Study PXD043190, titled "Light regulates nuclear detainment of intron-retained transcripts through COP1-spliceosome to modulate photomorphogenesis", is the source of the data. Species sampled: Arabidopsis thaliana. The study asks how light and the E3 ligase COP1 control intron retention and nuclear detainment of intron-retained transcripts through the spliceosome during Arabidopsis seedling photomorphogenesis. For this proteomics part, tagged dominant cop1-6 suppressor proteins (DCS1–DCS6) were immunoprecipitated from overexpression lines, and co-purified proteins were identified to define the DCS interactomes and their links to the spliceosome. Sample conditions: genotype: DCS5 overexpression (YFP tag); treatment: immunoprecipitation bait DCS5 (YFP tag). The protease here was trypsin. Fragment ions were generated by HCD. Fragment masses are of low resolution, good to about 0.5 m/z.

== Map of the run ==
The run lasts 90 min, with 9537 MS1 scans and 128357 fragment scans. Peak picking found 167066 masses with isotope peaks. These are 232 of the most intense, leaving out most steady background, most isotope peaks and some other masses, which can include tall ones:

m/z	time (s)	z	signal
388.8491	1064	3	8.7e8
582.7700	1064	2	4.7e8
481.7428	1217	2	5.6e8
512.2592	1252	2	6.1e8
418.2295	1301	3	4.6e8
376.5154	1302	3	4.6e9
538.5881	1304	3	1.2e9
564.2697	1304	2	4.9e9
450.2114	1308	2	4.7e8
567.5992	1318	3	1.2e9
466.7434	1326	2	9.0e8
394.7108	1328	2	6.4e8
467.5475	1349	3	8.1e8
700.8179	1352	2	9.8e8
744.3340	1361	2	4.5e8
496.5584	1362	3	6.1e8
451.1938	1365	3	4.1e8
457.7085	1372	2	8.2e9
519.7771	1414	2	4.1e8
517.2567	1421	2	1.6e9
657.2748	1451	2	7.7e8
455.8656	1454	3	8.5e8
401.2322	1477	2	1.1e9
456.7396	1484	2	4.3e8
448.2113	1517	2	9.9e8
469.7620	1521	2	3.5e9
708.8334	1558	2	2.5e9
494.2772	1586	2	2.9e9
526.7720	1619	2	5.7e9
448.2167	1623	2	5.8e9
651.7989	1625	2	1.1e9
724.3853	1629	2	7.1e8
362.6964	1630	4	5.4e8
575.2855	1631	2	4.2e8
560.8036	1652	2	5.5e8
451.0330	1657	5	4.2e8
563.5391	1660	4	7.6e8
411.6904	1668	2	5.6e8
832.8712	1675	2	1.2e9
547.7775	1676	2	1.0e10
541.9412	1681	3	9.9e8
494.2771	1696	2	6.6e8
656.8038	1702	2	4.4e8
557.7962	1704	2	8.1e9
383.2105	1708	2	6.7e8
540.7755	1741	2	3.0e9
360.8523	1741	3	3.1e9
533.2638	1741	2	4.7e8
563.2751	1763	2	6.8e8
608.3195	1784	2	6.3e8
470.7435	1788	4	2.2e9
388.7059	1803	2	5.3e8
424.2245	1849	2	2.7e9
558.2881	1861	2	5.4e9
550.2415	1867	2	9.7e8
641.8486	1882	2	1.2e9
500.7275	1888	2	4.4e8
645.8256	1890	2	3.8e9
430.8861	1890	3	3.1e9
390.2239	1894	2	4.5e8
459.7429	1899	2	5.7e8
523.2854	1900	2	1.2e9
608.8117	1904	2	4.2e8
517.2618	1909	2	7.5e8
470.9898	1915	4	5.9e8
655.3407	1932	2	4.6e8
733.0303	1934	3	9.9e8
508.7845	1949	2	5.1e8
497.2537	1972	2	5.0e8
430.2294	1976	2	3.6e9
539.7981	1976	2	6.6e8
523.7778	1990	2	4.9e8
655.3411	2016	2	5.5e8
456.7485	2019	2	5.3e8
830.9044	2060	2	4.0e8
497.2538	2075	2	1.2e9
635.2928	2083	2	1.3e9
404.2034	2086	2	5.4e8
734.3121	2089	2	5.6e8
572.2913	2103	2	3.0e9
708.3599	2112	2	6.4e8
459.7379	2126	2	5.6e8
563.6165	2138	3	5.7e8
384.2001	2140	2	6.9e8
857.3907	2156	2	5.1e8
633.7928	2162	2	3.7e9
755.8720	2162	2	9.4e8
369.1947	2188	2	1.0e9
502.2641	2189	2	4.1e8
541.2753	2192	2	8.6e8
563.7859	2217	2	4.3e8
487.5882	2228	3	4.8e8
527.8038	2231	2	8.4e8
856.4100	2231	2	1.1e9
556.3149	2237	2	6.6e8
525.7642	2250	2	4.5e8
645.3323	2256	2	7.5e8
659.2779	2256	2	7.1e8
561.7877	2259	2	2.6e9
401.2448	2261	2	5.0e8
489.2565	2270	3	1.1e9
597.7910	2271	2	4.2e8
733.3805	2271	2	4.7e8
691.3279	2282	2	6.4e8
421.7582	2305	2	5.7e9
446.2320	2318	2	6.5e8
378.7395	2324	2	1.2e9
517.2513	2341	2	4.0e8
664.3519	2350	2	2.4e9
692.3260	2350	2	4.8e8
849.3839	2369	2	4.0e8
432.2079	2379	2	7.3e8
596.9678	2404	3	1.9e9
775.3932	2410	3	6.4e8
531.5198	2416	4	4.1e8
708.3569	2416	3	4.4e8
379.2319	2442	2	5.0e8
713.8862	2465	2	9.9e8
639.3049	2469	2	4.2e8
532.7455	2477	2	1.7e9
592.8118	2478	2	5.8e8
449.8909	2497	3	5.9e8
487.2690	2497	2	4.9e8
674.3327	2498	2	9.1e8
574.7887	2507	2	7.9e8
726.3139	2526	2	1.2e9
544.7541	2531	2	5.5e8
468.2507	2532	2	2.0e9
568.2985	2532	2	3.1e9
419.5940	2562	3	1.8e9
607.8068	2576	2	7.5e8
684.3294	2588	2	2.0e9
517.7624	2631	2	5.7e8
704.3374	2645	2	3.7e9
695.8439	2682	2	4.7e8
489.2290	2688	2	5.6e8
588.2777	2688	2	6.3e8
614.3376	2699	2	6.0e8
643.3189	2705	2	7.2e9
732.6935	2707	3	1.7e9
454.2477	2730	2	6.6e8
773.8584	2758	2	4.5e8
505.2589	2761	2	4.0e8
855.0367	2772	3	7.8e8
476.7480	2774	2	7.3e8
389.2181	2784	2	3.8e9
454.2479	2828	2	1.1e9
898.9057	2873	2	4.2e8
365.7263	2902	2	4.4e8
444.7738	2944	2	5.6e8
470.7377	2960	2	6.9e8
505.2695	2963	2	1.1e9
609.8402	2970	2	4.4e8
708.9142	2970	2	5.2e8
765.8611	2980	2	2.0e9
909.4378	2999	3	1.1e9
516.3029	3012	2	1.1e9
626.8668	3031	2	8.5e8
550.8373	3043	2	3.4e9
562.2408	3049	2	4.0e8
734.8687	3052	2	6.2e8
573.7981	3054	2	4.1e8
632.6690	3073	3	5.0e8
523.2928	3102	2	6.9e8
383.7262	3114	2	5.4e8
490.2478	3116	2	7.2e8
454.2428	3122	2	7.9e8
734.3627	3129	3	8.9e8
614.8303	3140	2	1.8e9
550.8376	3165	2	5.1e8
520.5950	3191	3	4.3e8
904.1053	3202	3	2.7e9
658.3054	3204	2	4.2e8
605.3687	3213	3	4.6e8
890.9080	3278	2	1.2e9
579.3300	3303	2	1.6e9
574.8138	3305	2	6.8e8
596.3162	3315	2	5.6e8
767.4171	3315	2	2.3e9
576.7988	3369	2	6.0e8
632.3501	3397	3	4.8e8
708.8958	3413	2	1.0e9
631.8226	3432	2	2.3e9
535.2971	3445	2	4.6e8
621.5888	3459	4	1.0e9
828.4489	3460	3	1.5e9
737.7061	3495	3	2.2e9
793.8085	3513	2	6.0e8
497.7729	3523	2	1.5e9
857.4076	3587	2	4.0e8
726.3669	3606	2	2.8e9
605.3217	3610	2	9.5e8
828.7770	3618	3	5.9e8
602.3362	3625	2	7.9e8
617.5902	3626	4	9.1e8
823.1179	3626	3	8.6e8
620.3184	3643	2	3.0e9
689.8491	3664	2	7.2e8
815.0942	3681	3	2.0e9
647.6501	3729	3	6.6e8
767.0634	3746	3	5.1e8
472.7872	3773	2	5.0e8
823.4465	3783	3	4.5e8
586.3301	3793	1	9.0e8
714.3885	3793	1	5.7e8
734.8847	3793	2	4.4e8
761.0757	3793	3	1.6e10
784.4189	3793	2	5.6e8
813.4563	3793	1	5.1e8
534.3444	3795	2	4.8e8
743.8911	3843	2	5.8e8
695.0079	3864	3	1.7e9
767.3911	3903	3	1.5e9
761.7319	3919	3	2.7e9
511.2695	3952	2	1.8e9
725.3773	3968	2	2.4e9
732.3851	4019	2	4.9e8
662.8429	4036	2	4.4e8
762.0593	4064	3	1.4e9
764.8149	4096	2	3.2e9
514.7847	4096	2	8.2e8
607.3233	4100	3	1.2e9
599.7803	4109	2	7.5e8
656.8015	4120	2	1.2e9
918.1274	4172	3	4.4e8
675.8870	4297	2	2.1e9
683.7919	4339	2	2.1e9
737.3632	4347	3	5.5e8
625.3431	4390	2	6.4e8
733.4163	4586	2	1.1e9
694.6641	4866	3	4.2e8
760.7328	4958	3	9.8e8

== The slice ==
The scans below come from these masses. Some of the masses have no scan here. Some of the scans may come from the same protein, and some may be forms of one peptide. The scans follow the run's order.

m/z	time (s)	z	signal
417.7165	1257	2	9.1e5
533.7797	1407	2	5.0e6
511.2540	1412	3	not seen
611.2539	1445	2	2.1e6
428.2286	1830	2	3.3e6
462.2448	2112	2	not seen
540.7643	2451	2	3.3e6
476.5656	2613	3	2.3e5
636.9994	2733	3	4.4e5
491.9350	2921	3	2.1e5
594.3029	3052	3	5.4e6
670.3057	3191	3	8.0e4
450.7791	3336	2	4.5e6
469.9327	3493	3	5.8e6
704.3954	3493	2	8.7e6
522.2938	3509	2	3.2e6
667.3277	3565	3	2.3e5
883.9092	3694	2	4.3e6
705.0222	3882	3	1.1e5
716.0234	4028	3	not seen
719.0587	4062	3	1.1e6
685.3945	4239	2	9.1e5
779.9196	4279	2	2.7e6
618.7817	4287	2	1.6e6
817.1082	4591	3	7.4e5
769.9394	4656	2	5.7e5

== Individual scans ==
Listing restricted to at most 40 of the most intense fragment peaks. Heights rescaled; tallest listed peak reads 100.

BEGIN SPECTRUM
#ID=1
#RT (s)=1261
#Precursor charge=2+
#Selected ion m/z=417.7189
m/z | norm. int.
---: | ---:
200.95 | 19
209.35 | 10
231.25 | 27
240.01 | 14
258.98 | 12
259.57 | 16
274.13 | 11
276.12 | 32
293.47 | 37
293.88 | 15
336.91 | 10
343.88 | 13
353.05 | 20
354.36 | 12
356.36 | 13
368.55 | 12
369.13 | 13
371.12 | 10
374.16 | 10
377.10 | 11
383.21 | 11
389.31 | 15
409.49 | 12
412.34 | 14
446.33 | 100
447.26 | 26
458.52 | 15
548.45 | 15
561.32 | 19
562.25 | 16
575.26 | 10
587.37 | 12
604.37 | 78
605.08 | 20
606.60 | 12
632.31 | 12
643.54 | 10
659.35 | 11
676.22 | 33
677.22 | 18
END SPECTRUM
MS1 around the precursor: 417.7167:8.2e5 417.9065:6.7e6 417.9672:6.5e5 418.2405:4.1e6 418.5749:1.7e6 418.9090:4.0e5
Proposed sequence: ETGTGLTR [high, 99%]
Peak assignments:
231.25 → b2
276.12 → y2
389.31 → y3 or b4
446.33 → y4
447.26 → y4 isotope
604.37 → y6

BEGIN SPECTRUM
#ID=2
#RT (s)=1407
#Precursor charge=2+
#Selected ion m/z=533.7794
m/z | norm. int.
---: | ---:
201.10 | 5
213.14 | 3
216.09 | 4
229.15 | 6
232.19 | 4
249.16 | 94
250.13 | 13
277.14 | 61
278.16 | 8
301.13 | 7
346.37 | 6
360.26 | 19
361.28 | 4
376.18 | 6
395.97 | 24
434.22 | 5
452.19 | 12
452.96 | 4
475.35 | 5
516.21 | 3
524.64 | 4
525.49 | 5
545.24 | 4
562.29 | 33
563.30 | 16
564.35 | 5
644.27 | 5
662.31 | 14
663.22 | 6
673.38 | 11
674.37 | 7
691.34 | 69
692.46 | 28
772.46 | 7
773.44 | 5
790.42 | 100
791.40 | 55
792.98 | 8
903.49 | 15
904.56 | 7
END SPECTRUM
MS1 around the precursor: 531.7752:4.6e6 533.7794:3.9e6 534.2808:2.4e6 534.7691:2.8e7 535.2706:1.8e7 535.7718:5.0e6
Proposed sequence: YLVESDGRK [high, 99%]
Peak assignments:
249.16 → a2
277.14 → b2
346.37 → y6(2+)
360.26 → y3
361.28 → y3 isotope
376.18 → b3
395.97 → y7(2+)
475.35 → y4
545.24 → y5-NH3
562.29 → y5
563.30 → y5 isotope
673.38 → y6-H2O
691.34 → y6
692.46 → y6 isotope
772.46 → y7-H2O
790.42 → y7
791.40 → y7 isotope
903.49 → y8
904.56 → y8 isotope

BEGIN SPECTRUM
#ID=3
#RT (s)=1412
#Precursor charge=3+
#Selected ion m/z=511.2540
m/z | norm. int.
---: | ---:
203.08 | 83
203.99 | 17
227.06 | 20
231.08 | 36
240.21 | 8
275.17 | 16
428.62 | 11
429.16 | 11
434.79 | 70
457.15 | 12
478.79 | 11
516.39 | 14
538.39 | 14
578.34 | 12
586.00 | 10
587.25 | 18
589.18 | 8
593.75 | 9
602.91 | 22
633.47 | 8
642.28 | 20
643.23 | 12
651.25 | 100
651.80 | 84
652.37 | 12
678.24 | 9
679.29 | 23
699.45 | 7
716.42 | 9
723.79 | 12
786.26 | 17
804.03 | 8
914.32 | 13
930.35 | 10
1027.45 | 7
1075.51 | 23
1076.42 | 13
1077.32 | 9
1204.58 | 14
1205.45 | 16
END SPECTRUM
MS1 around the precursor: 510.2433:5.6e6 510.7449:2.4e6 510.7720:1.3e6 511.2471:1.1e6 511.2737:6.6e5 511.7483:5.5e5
Proposed sequence: TEPEDDEAEKLKK [high, 99%]
Peak assignments:
203.08 → a2
231.08 → b2
275.17 → y2
434.79 → y11(3+)
457.15 → b4
516.39 → y4
538.39 → y9(2+)
593.75 → y10-H2O(2+)
602.91 → y10(2+)
642.28 → y11-H2O(2+)
651.25 → y11(2+)
699.45 → y6-NH3
716.42 → y6
1075.51 → y9
1076.42 → y9 isotope
1204.58 → y10

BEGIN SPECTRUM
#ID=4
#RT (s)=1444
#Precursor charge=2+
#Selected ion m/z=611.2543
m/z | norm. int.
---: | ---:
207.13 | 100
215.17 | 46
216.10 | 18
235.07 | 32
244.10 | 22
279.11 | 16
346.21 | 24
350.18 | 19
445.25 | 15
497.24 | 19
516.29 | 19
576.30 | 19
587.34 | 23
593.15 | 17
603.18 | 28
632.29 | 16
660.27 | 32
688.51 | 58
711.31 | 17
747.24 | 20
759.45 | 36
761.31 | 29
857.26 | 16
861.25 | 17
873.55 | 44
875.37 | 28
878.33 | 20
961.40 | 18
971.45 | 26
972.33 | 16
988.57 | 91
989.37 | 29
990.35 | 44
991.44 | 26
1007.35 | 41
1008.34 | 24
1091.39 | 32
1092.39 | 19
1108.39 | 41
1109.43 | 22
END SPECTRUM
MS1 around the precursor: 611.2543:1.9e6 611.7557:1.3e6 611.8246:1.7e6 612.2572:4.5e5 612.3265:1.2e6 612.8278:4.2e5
Proposed sequence: LTEDDHYSQN [high, 99%]
Peak assignments:
215.17 → b2
244.10 → y2-NH3
711.31 → b6
861.25 → y7-NH3
878.33 → y7
961.40 → b8
1007.35 → y8
1008.34 → y8 isotope
1108.39 → y9
1109.43 → y9 isotope

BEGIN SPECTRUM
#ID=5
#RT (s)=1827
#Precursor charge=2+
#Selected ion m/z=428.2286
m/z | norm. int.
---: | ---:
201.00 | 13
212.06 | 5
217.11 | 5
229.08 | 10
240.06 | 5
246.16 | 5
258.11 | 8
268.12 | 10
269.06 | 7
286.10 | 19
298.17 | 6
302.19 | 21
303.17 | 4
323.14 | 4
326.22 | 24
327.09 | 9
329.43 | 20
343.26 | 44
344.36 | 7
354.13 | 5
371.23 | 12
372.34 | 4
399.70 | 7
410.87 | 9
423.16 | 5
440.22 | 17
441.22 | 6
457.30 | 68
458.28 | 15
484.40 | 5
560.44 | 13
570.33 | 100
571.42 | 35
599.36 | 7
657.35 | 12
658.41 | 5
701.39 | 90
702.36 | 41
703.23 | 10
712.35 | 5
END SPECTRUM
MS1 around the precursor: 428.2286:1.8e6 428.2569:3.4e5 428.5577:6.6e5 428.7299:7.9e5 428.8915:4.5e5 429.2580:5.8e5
Proposed sequence: GPMLNPAR [high, 99%]
Peak assignments:
229.08 → y4(2+) or y2-NH3
246.16 → y2
258.11 → a3
268.12 → b3-H2O
286.10 → b3
326.22 → y3-NH3
343.26 → y3
371.23 → a4
399.70 → y7(2+)
440.22 → y4-NH3
441.22 → y4-NH3 isotope
457.30 → y4
458.28 → y4 isotope
570.33 → y5
571.42 → y5 isotope
701.39 → y6
702.36 → y6 isotope

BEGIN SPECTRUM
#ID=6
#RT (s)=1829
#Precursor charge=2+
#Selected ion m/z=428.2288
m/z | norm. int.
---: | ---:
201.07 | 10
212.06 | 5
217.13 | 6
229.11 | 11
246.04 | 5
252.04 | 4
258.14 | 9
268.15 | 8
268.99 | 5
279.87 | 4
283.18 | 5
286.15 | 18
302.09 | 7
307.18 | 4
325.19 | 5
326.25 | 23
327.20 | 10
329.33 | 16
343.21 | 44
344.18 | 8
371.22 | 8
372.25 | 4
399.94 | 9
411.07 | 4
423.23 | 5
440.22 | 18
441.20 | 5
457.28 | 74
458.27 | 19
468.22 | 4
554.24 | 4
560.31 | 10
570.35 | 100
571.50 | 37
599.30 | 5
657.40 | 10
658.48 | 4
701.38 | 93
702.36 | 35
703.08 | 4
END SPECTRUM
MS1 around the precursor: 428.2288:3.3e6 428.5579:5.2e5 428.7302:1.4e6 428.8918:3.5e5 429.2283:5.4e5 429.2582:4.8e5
Same precursor as scan 5 and at about the same time. The peaks in common include that scan's b3, y2, y3, y4, y5, y6 and y7(2+).
Proposed sequence: GPMLNPAR [high, 99%]
Peak assignments:
229.11 → y2-NH3 or y4(2+)
246.04 → y2
258.14 → a3
268.15 → b3-H2O
286.15 → b3
325.19 → y3-H2O
326.25 → y3-NH3
343.21 → y3
371.22 → a4
399.94 → y7(2+)
440.22 → y4-NH3
441.20 → y4-NH3 isotope
457.28 → y4
458.27 → y4 isotope
570.35 → y5
571.50 → y5 isotope
701.38 → y6
702.36 → y6 isotope

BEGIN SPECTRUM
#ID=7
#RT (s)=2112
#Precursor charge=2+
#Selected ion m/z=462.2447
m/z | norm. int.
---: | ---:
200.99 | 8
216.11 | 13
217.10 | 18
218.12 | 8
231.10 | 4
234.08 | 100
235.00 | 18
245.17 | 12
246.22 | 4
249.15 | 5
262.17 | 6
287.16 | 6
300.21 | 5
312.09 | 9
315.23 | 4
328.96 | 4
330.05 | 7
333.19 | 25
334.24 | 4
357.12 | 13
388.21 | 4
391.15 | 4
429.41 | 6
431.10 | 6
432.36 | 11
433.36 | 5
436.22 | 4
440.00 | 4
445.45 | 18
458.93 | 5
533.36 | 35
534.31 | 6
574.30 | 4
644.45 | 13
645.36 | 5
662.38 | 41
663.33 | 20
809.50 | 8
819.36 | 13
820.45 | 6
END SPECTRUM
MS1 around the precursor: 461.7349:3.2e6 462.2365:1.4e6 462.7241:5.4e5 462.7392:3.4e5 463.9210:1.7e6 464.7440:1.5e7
Proposed sequence: NFETVVSK [high, 99%]
Peak assignments:
216.11 → y2-H2O
217.10 → y2-NH3
234.08 → y2 or a2
245.17 → b2-NH3
262.17 → b2
315.23 → y3-H2O
333.19 → y3
391.15 → b3
432.36 → y4
533.36 → y5
534.31 → y5 isotope
574.30 → b5-NH3
644.45 → y6-H2O
662.38 → y6
663.33 → y6 isotope
809.50 → y7

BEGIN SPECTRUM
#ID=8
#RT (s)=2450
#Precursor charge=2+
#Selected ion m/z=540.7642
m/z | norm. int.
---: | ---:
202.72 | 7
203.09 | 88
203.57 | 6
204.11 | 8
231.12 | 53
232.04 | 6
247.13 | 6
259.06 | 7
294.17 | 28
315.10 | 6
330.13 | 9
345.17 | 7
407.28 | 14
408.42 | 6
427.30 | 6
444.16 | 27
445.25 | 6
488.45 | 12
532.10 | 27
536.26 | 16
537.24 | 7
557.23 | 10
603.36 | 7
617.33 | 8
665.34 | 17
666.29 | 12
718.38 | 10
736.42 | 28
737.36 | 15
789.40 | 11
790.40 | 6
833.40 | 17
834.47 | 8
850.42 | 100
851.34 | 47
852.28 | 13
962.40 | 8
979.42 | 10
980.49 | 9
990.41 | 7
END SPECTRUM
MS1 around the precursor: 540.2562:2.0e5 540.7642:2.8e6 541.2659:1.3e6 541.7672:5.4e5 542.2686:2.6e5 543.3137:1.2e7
Proposed sequence: TENAEEIFK [high, 99%]
Peak assignments:
203.09 → a2
231.12 → b2
294.17 → y2
345.17 → b3
407.28 → y3
536.26 → y4
537.24 → y4 isotope
665.34 → y5
718.38 → y6-H2O
736.42 → y6
737.36 → y6 isotope
833.40 → y7-NH3
834.47 → y7-NH3 isotope
850.42 → y7
851.34 → y7 isotope
962.40 → y8-NH3
979.42 → y8

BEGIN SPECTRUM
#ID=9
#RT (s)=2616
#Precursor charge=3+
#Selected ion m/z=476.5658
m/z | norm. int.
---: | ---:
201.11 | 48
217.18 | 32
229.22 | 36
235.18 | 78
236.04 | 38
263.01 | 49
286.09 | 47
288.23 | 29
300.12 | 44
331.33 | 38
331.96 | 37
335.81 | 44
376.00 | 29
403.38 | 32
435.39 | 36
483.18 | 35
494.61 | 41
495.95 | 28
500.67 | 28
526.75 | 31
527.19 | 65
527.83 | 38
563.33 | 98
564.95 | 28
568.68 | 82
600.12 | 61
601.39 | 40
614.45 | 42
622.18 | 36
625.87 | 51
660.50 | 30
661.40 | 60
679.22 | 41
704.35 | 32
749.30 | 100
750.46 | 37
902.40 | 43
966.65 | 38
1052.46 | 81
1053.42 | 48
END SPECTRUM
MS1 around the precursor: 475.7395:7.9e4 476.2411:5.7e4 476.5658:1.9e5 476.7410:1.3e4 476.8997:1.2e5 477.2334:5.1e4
Proposed sequence: LDFSSEADM[Oxidation]IRK [high, 99%]
Peak assignments:
201.11 → a2
229.22 → b2
331.33 → b6-H2O(2+)
376.00 → b3 or b7(2+)
483.18 → y8(2+)
527.19 → y9(2+)
563.33 → y4
600.12 → y10(2+)
679.22 → b6
749.30 → y6
750.46 → y6 isotope
1052.46 → y9
1053.42 → y9 isotope

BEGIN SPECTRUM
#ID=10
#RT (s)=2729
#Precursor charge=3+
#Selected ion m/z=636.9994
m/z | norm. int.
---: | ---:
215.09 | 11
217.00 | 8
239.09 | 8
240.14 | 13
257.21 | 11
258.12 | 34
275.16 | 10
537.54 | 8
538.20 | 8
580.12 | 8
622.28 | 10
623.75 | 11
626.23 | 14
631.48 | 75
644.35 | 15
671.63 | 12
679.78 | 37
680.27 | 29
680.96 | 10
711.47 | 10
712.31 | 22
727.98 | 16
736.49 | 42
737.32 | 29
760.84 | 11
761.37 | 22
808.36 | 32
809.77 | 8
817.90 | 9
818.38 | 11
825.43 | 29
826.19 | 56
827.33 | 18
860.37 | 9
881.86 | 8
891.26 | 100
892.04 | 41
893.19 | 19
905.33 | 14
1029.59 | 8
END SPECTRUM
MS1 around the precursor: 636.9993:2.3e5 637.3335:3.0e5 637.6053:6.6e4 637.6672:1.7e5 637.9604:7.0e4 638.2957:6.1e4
Proposed sequence: KMEVTRDQLADALYQK [high, 99%]
Peak assignments:
257.21 → y2-H2O
258.12 → y2-NH3
275.16 → y2
622.28 → y5
644.35 → b11(2+)
679.78 → b12(2+)
711.47 → y12(2+)
736.49 → b13(2+)
761.37 → y13(2+)
808.36 → y7
818.38 → b14(2+)
825.43 → y14(2+)
860.37 → b7
881.86 → b15(2+) or y15-H2O(2+)
891.26 → y15(2+)

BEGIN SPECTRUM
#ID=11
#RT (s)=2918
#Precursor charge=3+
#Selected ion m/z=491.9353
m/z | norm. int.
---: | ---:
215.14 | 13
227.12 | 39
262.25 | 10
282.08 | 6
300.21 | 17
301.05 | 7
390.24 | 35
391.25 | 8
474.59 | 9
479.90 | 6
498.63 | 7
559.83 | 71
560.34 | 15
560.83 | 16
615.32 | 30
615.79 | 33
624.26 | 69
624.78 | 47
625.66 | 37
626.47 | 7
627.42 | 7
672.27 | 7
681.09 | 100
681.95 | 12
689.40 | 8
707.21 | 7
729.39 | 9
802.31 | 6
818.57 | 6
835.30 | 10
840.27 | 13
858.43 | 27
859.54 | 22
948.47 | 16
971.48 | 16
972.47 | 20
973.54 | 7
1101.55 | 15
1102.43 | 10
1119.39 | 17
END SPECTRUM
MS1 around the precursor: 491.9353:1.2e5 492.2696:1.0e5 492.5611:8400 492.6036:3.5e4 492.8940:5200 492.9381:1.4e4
Proposed sequence: ILEGLLSRSDAGDK [high, 99%]
Peak assignments:
227.12 → b2
262.25 → y2
390.24 → y4
391.25 → y4 isotope
474.59 → y9(2+)
559.83 → y11(2+)
615.32 → y12-H2O(2+)
624.26 → y12(2+)
681.09 → y13(2+)
835.30 → y8
948.47 → y9
1101.55 → y11-NH3
1102.43 → y11-NH3 isotope

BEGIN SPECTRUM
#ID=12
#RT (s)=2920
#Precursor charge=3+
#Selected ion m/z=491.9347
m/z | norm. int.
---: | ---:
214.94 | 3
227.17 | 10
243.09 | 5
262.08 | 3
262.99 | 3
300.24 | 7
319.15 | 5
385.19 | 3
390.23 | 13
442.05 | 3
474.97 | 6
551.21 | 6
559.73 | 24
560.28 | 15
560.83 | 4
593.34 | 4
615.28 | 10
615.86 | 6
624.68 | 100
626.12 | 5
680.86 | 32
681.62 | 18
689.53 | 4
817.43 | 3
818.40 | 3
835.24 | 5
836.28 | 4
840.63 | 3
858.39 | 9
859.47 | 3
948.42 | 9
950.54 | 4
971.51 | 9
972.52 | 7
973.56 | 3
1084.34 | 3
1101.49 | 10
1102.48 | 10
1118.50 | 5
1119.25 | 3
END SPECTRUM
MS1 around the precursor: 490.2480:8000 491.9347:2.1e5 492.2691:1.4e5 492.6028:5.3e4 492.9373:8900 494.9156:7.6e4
Same precursor as scan 11 and at about the same time. Shared peaks include scan 11's y2, y4, y8, y9, y9(2+), y11(2+), y12(2+) and y13(2+).
Proposed sequence: ILEGLLSRSDAGDK [high, 99%]
Peak assignments:
227.17 → b2
262.08 → y2
319.15 → y3
385.19 → a4
390.23 → y4
474.97 → y9(2+)
559.73 → y11(2+)
615.28 → y12-H2O(2+)
624.68 → y12(2+)
680.86 → y13(2+)
817.43 → y8-H2O
835.24 → y8
948.42 → y9
1101.49 → y11-NH3
1118.50 → y11

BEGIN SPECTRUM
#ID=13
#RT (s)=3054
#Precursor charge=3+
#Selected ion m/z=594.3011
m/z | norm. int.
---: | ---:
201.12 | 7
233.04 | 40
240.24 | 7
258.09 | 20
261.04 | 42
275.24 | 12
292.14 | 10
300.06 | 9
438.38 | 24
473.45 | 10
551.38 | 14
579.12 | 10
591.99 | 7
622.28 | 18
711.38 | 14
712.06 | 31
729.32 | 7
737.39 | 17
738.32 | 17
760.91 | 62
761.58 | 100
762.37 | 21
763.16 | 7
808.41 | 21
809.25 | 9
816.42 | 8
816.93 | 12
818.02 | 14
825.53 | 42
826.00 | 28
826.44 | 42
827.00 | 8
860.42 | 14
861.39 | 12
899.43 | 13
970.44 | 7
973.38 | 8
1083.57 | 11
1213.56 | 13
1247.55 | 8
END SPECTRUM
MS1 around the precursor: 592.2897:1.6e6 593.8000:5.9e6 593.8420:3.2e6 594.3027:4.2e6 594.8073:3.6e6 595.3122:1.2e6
Relative to scan 10, this peptide measures about 128.09 Da lighter. The peaks in common include scan 10's y2, y5, y7, y12(2+), y13(2+) and y14(2+).
Proposed sequence: MEVTRDQLADALYQK [high, 99%]
Peak assignments:
233.04 → a2
258.09 → y2-NH3
261.04 → b2
275.24 → y2
438.38 → y3
551.38 → y4
622.28 → y5
711.38 → y12(2+)
737.39 → y6
760.91 → y13(2+)
808.41 → y7
809.25 → y7 isotope
816.42 → y14-H2O(2+)
818.02 → b14(2+)
825.53 → y14(2+)
860.42 → b7
973.38 → b8
1213.56 → b11-NH3

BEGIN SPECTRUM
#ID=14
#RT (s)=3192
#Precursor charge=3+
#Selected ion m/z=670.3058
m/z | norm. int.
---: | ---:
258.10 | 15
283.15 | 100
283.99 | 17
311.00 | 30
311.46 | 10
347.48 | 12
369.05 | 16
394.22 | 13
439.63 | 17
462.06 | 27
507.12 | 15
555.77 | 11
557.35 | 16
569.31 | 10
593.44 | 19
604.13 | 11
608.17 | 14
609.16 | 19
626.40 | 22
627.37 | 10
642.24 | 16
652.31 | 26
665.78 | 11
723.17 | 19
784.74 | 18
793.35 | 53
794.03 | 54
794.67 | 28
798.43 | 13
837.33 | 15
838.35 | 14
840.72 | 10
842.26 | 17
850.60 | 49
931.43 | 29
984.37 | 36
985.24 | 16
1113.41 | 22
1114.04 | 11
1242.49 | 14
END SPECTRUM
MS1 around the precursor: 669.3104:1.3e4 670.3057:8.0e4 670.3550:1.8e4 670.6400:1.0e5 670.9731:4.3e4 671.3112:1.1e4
Proposed sequence: FYLSEQEKFNDFGNDR [fairly high, 90%]
Peak assignments:
283.15 → a2
311.00 → b2
608.17 → y5
723.17 → y6
793.35 → y13(2+)
837.33 → y7
931.43 → y15(2+)
984.37 → y8
985.24 → y8 isotope

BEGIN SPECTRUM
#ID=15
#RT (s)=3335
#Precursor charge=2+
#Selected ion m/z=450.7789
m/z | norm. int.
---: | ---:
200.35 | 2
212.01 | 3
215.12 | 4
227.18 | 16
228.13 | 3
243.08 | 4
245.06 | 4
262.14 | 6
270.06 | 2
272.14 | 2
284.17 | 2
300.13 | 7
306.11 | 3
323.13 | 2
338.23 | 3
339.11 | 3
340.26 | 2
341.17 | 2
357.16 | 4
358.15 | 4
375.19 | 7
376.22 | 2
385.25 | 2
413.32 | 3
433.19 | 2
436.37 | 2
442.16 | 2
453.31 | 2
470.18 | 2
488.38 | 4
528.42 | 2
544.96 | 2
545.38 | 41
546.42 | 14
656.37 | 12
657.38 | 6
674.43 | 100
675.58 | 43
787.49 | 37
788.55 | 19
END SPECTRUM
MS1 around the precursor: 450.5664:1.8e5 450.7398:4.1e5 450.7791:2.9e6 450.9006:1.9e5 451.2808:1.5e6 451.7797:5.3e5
Compared with scan 12, the neutral mass is about 573.24 Da lighter. The peaks in common include that scan's b2. Shifted by that mass: that scan's y8 to 262.14 (y2 here), y9 to 375.19 (y3 here), y11 to 545.38 (y5 here).
Proposed sequence: ILEGLLSR [high, 99%]
Peak assignments:
227.18 → b2
262.14 → y2
338.23 → b3-H2O
357.16 → y3-H2O
358.15 → y3-NH3
375.19 → y3
376.22 → y3 isotope
413.32 → b4
488.38 → y4
545.38 → y5
546.42 → y5 isotope
656.37 → y6-H2O
674.43 → y6
675.58 → y6 isotope
787.49 → y7
788.55 → y7 isotope

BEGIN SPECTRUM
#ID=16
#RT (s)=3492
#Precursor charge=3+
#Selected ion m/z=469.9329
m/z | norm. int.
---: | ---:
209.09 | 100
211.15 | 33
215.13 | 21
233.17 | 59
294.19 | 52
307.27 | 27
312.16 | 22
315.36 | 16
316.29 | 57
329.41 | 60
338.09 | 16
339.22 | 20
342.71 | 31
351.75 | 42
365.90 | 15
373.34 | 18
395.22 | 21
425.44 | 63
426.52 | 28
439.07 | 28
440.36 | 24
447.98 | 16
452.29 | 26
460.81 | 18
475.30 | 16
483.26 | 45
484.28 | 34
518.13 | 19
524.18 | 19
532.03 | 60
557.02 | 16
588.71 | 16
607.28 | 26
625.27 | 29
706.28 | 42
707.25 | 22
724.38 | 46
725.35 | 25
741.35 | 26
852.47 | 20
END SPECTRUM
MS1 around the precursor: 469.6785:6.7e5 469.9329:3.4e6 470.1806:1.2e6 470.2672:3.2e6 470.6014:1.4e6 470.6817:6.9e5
Proposed sequence: AHGEETVKIPLTL [high, 99%]
Peak assignments:
209.09 → b2
215.13 → y2-H2O
233.17 → y2
342.71 → y6(2+)
395.22 → b4
483.26 → b9(2+)
524.18 → b5
532.03 → b10(2+)
588.71 → b11(2+)
607.28 → b6-H2O
625.27 → b6
724.38 → b7
725.35 → b7 isotope
852.47 → b8

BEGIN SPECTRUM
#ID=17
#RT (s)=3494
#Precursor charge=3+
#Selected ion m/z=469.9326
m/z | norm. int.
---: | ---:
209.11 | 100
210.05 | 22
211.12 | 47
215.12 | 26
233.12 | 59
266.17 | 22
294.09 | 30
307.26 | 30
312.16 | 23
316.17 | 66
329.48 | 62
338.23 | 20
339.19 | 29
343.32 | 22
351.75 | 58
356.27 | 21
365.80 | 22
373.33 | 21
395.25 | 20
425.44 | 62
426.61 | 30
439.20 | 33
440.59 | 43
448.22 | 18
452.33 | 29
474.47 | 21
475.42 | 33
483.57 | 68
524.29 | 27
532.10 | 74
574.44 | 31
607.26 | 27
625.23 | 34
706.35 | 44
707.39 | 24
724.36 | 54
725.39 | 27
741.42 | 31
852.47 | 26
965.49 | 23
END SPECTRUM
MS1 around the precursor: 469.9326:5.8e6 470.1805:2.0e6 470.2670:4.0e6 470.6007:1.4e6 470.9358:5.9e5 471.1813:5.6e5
Same precursor as scan 16 and at about the same time. Recurring here: that scan's b4, b5, b6, b7, b8, b9(2+), b10(2+) and y2.
Proposed sequence: AHGEETVKIPLTL [high, 99%]
Peak assignments:
209.11 → b2
215.12 → y2-H2O
233.12 → y2
266.17 → b3
395.25 → b4
474.47 → b9-H2O(2+)
483.57 → b9(2+)
524.29 → b5
532.10 → b10(2+)
607.26 → b6-H2O
625.23 → b6
724.36 → b7
725.39 → b7 isotope
852.47 → b8
965.49 → b9

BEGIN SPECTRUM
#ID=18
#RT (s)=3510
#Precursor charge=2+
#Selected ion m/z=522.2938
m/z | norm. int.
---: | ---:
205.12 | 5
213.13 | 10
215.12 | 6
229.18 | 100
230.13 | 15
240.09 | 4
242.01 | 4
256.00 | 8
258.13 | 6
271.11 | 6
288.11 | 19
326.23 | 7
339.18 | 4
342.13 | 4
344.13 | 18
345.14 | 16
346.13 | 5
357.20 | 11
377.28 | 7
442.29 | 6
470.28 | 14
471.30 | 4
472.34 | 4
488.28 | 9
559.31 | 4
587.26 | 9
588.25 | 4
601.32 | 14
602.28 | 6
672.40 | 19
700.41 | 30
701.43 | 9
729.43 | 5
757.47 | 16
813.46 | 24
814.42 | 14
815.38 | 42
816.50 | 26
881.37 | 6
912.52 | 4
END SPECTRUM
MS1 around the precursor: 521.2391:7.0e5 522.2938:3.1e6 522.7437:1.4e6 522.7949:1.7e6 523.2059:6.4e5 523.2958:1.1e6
Proposed sequence: KEVIMVDPL [high, 99%]
Peak assignments:
229.18 → y2
240.09 → b2-H2O
258.13 → b2
326.23 → y3-H2O
339.18 → b3-H2O
344.13 → y3
357.20 → b3
442.29 → a4
470.28 → b4
471.30 → b4 isotope
601.32 → b5
602.28 → b5 isotope
672.40 → a6
700.41 → b6
701.43 → b6 isotope
815.38 → b7
816.50 → b7 isotope
912.52 → b8

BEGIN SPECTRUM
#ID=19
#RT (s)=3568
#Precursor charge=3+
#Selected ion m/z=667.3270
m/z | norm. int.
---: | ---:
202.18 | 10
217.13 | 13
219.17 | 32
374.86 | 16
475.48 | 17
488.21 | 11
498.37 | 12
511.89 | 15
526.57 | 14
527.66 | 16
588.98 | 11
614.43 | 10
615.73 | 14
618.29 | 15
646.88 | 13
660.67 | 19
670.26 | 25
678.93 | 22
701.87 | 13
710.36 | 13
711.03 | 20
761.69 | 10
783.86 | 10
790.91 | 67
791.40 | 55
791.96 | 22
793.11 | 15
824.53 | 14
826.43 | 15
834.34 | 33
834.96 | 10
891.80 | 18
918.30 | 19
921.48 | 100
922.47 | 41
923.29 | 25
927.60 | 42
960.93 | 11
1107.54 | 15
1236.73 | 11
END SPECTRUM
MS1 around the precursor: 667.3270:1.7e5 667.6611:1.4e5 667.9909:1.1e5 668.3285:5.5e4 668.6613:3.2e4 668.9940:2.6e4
Proposed sequence: FANSPFTEGKPNGFLSMR [fairly high, 90%]
Peak assignments:
219.17 → b2
527.66 → y14(3+)
588.98 → b11(2+)
618.29 → y11(2+)
710.36 → y6
790.91 → y14(2+)
824.53 → y7
834.34 → y15(2+)
891.80 → y16(2+)
921.48 → y8
922.47 → y8 isotope

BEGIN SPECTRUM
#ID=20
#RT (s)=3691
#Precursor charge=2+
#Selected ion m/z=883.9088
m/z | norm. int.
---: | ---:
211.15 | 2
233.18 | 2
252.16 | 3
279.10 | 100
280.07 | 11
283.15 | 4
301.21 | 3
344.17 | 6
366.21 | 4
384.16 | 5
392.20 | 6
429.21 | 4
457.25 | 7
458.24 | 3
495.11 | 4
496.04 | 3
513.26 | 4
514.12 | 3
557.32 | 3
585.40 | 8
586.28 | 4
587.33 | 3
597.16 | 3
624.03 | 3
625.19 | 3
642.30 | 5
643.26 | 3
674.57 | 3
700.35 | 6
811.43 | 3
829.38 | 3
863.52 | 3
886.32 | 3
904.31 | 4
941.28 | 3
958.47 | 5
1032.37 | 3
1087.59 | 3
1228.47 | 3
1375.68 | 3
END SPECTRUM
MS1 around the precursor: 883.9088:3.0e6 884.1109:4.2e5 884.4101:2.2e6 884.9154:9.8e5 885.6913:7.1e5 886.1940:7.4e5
Proposed sequence: EGNTEEEDKPVFLPY [fairly high, 90%]
Peak assignments:
279.10 → y2
283.15 → b3-H2O
301.21 → b3
384.16 → b4-H2O
392.20 → y3
513.26 → b5-H2O
642.30 → b6-H2O
863.52 → y7
886.32 → b8-H2O
904.31 → b8
1032.37 → b9
1228.47 → b11
1375.68 → b12

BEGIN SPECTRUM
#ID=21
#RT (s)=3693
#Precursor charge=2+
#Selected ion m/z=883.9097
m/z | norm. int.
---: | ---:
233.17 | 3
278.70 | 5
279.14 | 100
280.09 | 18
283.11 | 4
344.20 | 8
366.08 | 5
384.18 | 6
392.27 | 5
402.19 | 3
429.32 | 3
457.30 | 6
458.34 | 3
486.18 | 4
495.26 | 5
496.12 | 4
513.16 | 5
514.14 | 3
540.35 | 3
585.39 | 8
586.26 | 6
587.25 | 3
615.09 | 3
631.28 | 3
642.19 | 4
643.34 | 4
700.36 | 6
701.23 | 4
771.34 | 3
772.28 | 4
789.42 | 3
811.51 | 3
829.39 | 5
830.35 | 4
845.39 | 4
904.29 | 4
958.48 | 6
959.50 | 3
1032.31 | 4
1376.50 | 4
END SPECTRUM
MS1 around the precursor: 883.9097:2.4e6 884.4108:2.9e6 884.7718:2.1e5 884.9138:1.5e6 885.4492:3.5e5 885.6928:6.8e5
Same precursor as scan 20 and at about the same time. Shared peaks include scan 20's b8, b9, y2 and y3.
Proposed sequence: EGNTEEEDKPVFLPY [high, 99%]
Peak assignments:
279.14 → y2
283.11 → b3-H2O
384.18 → b4-H2O
392.27 → y3
402.19 → b4
513.16 → b5-H2O
642.19 → b6-H2O
643.34 → b6-NH3
771.34 → b7-H2O
772.28 → b7-NH3
789.42 → b7
904.29 → b8
1032.31 → b9

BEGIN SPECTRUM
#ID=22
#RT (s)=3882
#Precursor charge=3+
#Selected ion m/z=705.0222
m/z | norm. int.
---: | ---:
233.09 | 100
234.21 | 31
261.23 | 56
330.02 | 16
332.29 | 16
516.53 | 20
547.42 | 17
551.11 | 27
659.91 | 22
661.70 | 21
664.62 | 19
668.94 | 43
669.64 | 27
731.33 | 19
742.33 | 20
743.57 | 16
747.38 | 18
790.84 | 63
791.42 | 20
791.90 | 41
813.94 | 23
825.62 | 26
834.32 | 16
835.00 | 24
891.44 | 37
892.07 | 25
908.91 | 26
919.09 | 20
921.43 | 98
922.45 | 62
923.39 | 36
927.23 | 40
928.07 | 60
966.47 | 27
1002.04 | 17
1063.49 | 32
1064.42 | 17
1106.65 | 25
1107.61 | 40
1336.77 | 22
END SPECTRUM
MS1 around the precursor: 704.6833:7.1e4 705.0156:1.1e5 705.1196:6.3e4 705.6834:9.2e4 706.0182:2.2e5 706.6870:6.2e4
Compared with scan 19, this peptide measures about 113.09 Da heavier. The peaks in common include that scan's y8, y14(2+), y15(2+) and y16(2+). Shifted by that mass: that scan's b2 to 332.29 (b3 here).
Proposed sequence: LFANSPFTEGKPNGFLSMR [high, 99%]
Peak assignments:
233.09 → a2
261.23 → b2
332.29 → b3
659.91 → y12-H2O(2+)
668.94 → y12(2+)
731.33 → b14(2+)
742.33 → y13(2+)
790.84 → y14(2+)
825.62 → y15-H2O(2+)
834.32 → y15(2+)
891.44 → y16(2+)
921.43 → y8
922.45 → y8 isotope
927.23 → y17(2+)
1106.65 → y10
1336.77 → y12

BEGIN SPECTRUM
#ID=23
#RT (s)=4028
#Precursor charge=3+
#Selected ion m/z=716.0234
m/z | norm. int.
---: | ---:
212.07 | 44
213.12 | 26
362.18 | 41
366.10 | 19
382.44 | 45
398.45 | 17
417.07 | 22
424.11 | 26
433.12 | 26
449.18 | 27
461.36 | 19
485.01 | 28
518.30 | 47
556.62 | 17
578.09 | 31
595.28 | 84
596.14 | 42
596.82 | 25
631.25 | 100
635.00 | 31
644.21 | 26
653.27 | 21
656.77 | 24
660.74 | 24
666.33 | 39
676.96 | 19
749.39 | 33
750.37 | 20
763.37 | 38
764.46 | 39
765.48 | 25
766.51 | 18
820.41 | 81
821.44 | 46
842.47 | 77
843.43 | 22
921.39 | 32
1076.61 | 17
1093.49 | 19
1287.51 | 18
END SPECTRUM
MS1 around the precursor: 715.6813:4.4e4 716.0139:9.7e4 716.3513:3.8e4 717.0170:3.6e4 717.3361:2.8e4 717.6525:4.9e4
Proposed sequence: TPYVGIPNPDGNTGPAPGFFK [high, 99%]
Peak assignments:
362.18 → b3
382.44 → y7(2+)
424.11 → y3-NH3
433.12 → a4
461.36 → y9(2+) or b4
518.30 → y10(2+) or b5
556.62 → b11(2+)
595.28 → y5
596.14 → y5 isotope
631.25 → b6
653.27 → y13(2+)
666.33 → y6
763.37 → y7
820.41 → y8
821.44 → y8 isotope
842.47 → b8
921.39 → y9
1093.49 → b11-H2O

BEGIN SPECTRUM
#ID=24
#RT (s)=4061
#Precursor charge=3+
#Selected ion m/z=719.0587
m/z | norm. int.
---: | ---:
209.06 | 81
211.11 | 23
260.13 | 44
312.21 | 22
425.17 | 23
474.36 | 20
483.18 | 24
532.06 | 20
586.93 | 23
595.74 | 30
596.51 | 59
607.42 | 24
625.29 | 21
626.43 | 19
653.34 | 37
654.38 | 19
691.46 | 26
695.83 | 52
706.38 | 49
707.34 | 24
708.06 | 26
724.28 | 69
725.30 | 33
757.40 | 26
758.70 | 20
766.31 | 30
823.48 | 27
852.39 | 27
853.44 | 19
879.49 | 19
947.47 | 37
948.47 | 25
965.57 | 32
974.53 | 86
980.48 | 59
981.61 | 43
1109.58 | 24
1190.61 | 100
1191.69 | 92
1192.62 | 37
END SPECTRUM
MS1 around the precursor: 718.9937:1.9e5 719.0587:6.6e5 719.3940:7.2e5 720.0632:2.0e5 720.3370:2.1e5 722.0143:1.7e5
Relative to scan 16, this peptide measures about 747.38 Da heavier. The peaks in common include that scan's b2, b6, b7, b8, b9(2+) and b10(2+). Shifted by that mass: scan 16's y2 to 980.48 (y8 here).
Proposed sequence: AHGEETVKIPLTLIYDDIK [high, 99%]
Peak assignments:
209.06 → b2
260.13 → y2
474.36 → b9-H2O(2+)
483.18 → b9(2+)
532.06 → b10(2+)
586.93 → y10-H2O(2+)
595.74 → y10(2+)
625.29 → b6
653.34 → y5
654.38 → y5 isotope
695.83 → b13(2+)
724.28 → b7
725.30 → b7 isotope
757.40 → y13-NH3(2+) or y13-H2O(2+)
766.31 → y6
852.39 → b8
853.44 → b8 isotope
879.49 → y7
947.47 → b9-H2O
974.53 → y17(2+)
980.48 → y8
981.61 → y8 isotope
1190.61 → y10
1191.69 → y10 isotope

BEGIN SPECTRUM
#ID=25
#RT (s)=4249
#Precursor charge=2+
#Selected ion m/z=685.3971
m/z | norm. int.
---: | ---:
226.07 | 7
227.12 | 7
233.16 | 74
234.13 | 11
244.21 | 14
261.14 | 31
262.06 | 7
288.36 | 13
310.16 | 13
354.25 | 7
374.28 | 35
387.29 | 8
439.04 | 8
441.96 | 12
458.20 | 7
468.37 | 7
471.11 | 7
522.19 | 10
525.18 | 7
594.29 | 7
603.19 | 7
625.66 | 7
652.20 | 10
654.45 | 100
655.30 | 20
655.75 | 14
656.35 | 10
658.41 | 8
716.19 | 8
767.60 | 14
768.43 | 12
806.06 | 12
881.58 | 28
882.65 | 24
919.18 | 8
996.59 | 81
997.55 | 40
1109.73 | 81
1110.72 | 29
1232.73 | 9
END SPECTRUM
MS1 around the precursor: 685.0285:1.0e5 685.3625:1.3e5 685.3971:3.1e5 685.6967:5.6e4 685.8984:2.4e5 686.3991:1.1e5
Proposed sequence: M[Oxidation]ILDNLPVAVLR [high, 99%]
Peak assignments:
233.16 → a2
261.14 → b2
288.36 → y2
374.28 → b3
387.29 → y3
458.20 → y4
654.45 → y6
655.30 → y6 isotope
767.60 → y7
881.58 → y8
996.59 → y9
997.55 → y9 isotope
1109.73 → y10
1110.72 → y10 isotope

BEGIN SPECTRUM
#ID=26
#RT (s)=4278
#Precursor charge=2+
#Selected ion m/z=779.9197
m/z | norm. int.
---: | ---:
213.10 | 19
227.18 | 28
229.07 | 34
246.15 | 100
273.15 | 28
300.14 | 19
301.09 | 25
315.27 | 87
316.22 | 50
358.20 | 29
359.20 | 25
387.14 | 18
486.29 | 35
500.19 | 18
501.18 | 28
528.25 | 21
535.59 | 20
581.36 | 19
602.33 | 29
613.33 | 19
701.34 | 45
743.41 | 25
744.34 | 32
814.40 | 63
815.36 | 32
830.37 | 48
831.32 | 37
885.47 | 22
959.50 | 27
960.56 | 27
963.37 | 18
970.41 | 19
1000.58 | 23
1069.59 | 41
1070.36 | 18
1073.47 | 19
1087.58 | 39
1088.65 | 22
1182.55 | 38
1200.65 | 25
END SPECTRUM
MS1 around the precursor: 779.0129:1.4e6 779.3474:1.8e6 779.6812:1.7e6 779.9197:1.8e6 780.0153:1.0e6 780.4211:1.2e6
Proposed sequence: VLSGESGAIADSLILN [high, 99%]
Peak assignments:
213.10 → b2
246.15 → y2
300.14 → b3
359.20 → y3
486.29 → b5
602.33 → a7
613.33 → b7-NH3
701.34 → b8
814.40 → b9
815.36 → b9 isotope
885.47 → b10
1000.58 → b11
1069.59 → b12-H2O
1073.47 → y11
1087.58 → b12
1088.65 → b12 isotope
1182.55 → b13-H2O
1200.65 → b13

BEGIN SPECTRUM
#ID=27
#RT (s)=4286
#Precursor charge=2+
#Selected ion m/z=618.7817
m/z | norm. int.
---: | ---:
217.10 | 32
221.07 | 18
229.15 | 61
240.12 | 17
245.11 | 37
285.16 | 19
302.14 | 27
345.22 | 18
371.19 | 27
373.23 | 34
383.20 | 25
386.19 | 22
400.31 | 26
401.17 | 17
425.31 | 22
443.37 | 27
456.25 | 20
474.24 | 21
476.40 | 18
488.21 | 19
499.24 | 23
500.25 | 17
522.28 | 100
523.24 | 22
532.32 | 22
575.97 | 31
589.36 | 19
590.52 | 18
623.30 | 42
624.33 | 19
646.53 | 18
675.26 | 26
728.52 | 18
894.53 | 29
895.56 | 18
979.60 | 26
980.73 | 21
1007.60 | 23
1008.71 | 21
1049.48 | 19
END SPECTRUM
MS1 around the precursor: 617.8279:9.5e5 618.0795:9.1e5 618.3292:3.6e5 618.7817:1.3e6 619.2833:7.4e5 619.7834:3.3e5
Proposed sequence: GNIDVDTPFGAM [high, 99%]
Peak assignments:
221.07 → y2
285.16 → b3
383.20 → b4-NH3
400.31 → b4
425.31 → y4
499.24 → b5
522.28 → y5
523.24 → y5 isotope
623.30 → y6
624.33 → y6 isotope

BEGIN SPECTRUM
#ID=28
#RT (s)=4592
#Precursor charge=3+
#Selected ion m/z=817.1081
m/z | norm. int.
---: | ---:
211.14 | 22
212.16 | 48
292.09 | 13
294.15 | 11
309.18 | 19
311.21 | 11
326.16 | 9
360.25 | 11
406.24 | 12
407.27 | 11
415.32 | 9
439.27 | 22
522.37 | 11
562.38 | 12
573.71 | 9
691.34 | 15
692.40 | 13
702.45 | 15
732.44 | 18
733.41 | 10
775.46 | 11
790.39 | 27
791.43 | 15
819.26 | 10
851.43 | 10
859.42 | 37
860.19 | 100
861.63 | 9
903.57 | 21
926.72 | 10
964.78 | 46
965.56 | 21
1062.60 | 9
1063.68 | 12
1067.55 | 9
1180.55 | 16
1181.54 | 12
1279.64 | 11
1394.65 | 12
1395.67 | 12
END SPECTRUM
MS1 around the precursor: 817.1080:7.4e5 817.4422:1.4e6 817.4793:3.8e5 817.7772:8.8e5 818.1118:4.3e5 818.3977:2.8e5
Compared with scan 2, the neutral mass is about 1382.76 Da heavier. Shared peaks include that scan's y3, y5, y6, y7 and y8.
Proposed sequence: NPNPVPIPLIDVNYLVESDGRK [high, 99%]
Peak assignments:
212.16 → b2
309.18 → b3-NH3
326.16 → b3
360.25 → y3
406.24 → b4-NH3
415.32 → b8(2+)
522.37 → b5
562.38 → y5
573.71 → y15(3+)
691.34 → y6
732.44 → b7
733.41 → b7 isotope
790.39 → y7
791.43 → y7 isotope
859.42 → y15(2+)
903.57 → y8
964.78 → y17(2+)
1062.60 → y19(2+)
1180.55 → y10
1181.54 → y10 isotope
1279.64 → y11
1394.65 → y12
1395.67 → y12 isotope

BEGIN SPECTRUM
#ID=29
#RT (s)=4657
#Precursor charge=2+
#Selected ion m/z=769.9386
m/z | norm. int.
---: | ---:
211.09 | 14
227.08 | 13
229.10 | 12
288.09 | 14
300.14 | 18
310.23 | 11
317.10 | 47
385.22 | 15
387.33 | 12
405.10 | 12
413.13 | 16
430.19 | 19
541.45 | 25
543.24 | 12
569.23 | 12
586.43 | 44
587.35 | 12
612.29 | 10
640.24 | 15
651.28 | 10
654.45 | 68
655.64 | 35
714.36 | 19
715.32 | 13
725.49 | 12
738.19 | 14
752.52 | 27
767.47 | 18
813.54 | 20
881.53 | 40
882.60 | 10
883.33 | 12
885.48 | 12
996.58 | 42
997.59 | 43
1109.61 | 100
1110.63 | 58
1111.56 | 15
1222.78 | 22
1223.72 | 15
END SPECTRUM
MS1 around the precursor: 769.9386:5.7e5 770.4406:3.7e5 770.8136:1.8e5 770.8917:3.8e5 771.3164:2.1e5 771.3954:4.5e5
Compared with scan 25, this peptide measures about 169.08 Da heavier. Shared peaks include that scan's y2, y3, y6, y7, y8, y9 and y10. Shifted by that mass: that scan's b2 to 430.19 (b4 here), b3 to 543.24 (b5 here).
Proposed sequence: ANMILDNLPVAVLR [high, 99%]
Peak assignments:
288.09 → y2
300.14 → b3-NH3
317.10 → b3
387.33 → y3
413.13 → b4-NH3
430.19 → b4
543.24 → b5
640.24 → b6-H2O
654.45 → y6
655.64 → y6 isotope
725.49 → y13-H2O(2+)
767.47 → y7
881.53 → y8
882.60 → y8 isotope
885.48 → b8
996.58 → y9
1109.61 → y10
1110.63 → y10 isotope
1222.78 → y11
1223.72 → y11 isotope

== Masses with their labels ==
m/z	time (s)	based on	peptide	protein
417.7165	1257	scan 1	ETGTGLTR	TPP2
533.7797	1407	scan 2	YLVESDGRK	Water stress and hypersensitive response domain-containing protein (A0A178VUS5)
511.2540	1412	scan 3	TEPEDDEAEKLKK	TPP2
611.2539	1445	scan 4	LTEDDHYSQN	BTR1
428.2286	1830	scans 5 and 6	GPMLNPAR	PAT1
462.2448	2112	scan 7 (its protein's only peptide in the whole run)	NFETVVSK	UGT85A1 (rests on one peptide)
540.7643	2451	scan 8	TENAEEIFK	BPG2
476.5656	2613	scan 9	LDFSSEADM[Oxidation]IRK	GSH1
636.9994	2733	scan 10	KMEVTRDQLADALYQK	TPP2
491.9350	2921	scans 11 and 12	ILEGLLSRSDAGDK	TPP2
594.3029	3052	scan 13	MEVTRDQLADALYQK	TPP2
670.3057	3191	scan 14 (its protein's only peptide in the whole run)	FYLSEQEKFNDFGNDR	Transmembrane CLPTM1 family protein (A0A5S9Y6K4) (rests on one peptide)
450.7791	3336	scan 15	ILEGLLSR	TPP2
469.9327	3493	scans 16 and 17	AHGEETVKIPLTL	Water stress and hypersensitive response domain-containing protein (A0A178VUS5)
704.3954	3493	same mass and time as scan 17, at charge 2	AHGEETVKIPLTL	Water stress and hypersensitive response domain-containing protein (A0A178VUS5)
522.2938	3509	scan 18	KEVIMVDPL	hypothetical protein (A0A7G2F1K9)
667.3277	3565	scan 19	FANSPFTEGKPNGFLSMR	GSH1
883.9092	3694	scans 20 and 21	EGNTEEEDKPVFLPY	Expressed protein (O80503)
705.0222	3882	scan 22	LFANSPFTEGKPNGFLSMR	GSH1
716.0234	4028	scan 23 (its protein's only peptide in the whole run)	TPYVGIPNPDGNTGPAPGFFK	NPC6 (rests on one peptide)
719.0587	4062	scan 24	AHGEETVKIPLTLIYDDIK	Water stress and hypersensitive response domain-containing protein (A0A178VUS5)
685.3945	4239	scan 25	M[Oxidation]ILDNLPVAVLR	TMN7 (or a close relative)
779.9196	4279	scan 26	VLSGESGAIADSLILN	PAT1
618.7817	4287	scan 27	GNIDVDTPFGAM	Water stress and hypersensitive response domain-containing protein (A0A178VUS5)
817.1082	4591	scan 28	NPNPVPIPLIDVNYLVESDGRK	Water stress and hypersensitive response domain-containing protein (A0A178VUS5)
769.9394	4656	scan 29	ANMILDNLPVAVLR	TMN7 (or a close relative)

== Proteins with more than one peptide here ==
- Scans 1, 3, 10, 11, 12, 13 and 15: 6 peptides of Tripeptidyl-peptidase 2 (TPP2, F4JVN6). These scans cover residues 413-420, 1191-1204 and 1235-1263 of its 1380 residues.
- Scans 2, 16, 17, 24, 27 and 28: 5 peptides of Water stress and hypersensitive response domain-containing protein (AXX17_At2g41600, A0A178VUS5). These scans cover residues 93-114, 128-146 and 290-301 of its 325 residues.
- Scans 5, 6 and 26: 2 peptides of Anthranilate phosphoribosyltransferase, chloroplastic (PAT1, Q02166). These scans cover residues 283-290 and 381-396 of its 444 residues.
- Scans 9, 19 and 22: 3 peptides of Glutamate--cysteine ligase, chloroplastic (GSH1, P46309). These scans cover residues 257-268 and 282-300 of its 522 residues.
- Scans 25 and 29: 2 peptides of Transmembrane 9 superfamily member 7 (TMN7, Q9LIC2). These scans cover residues 130-143 of its 641 residues. Each could also come from a close relative.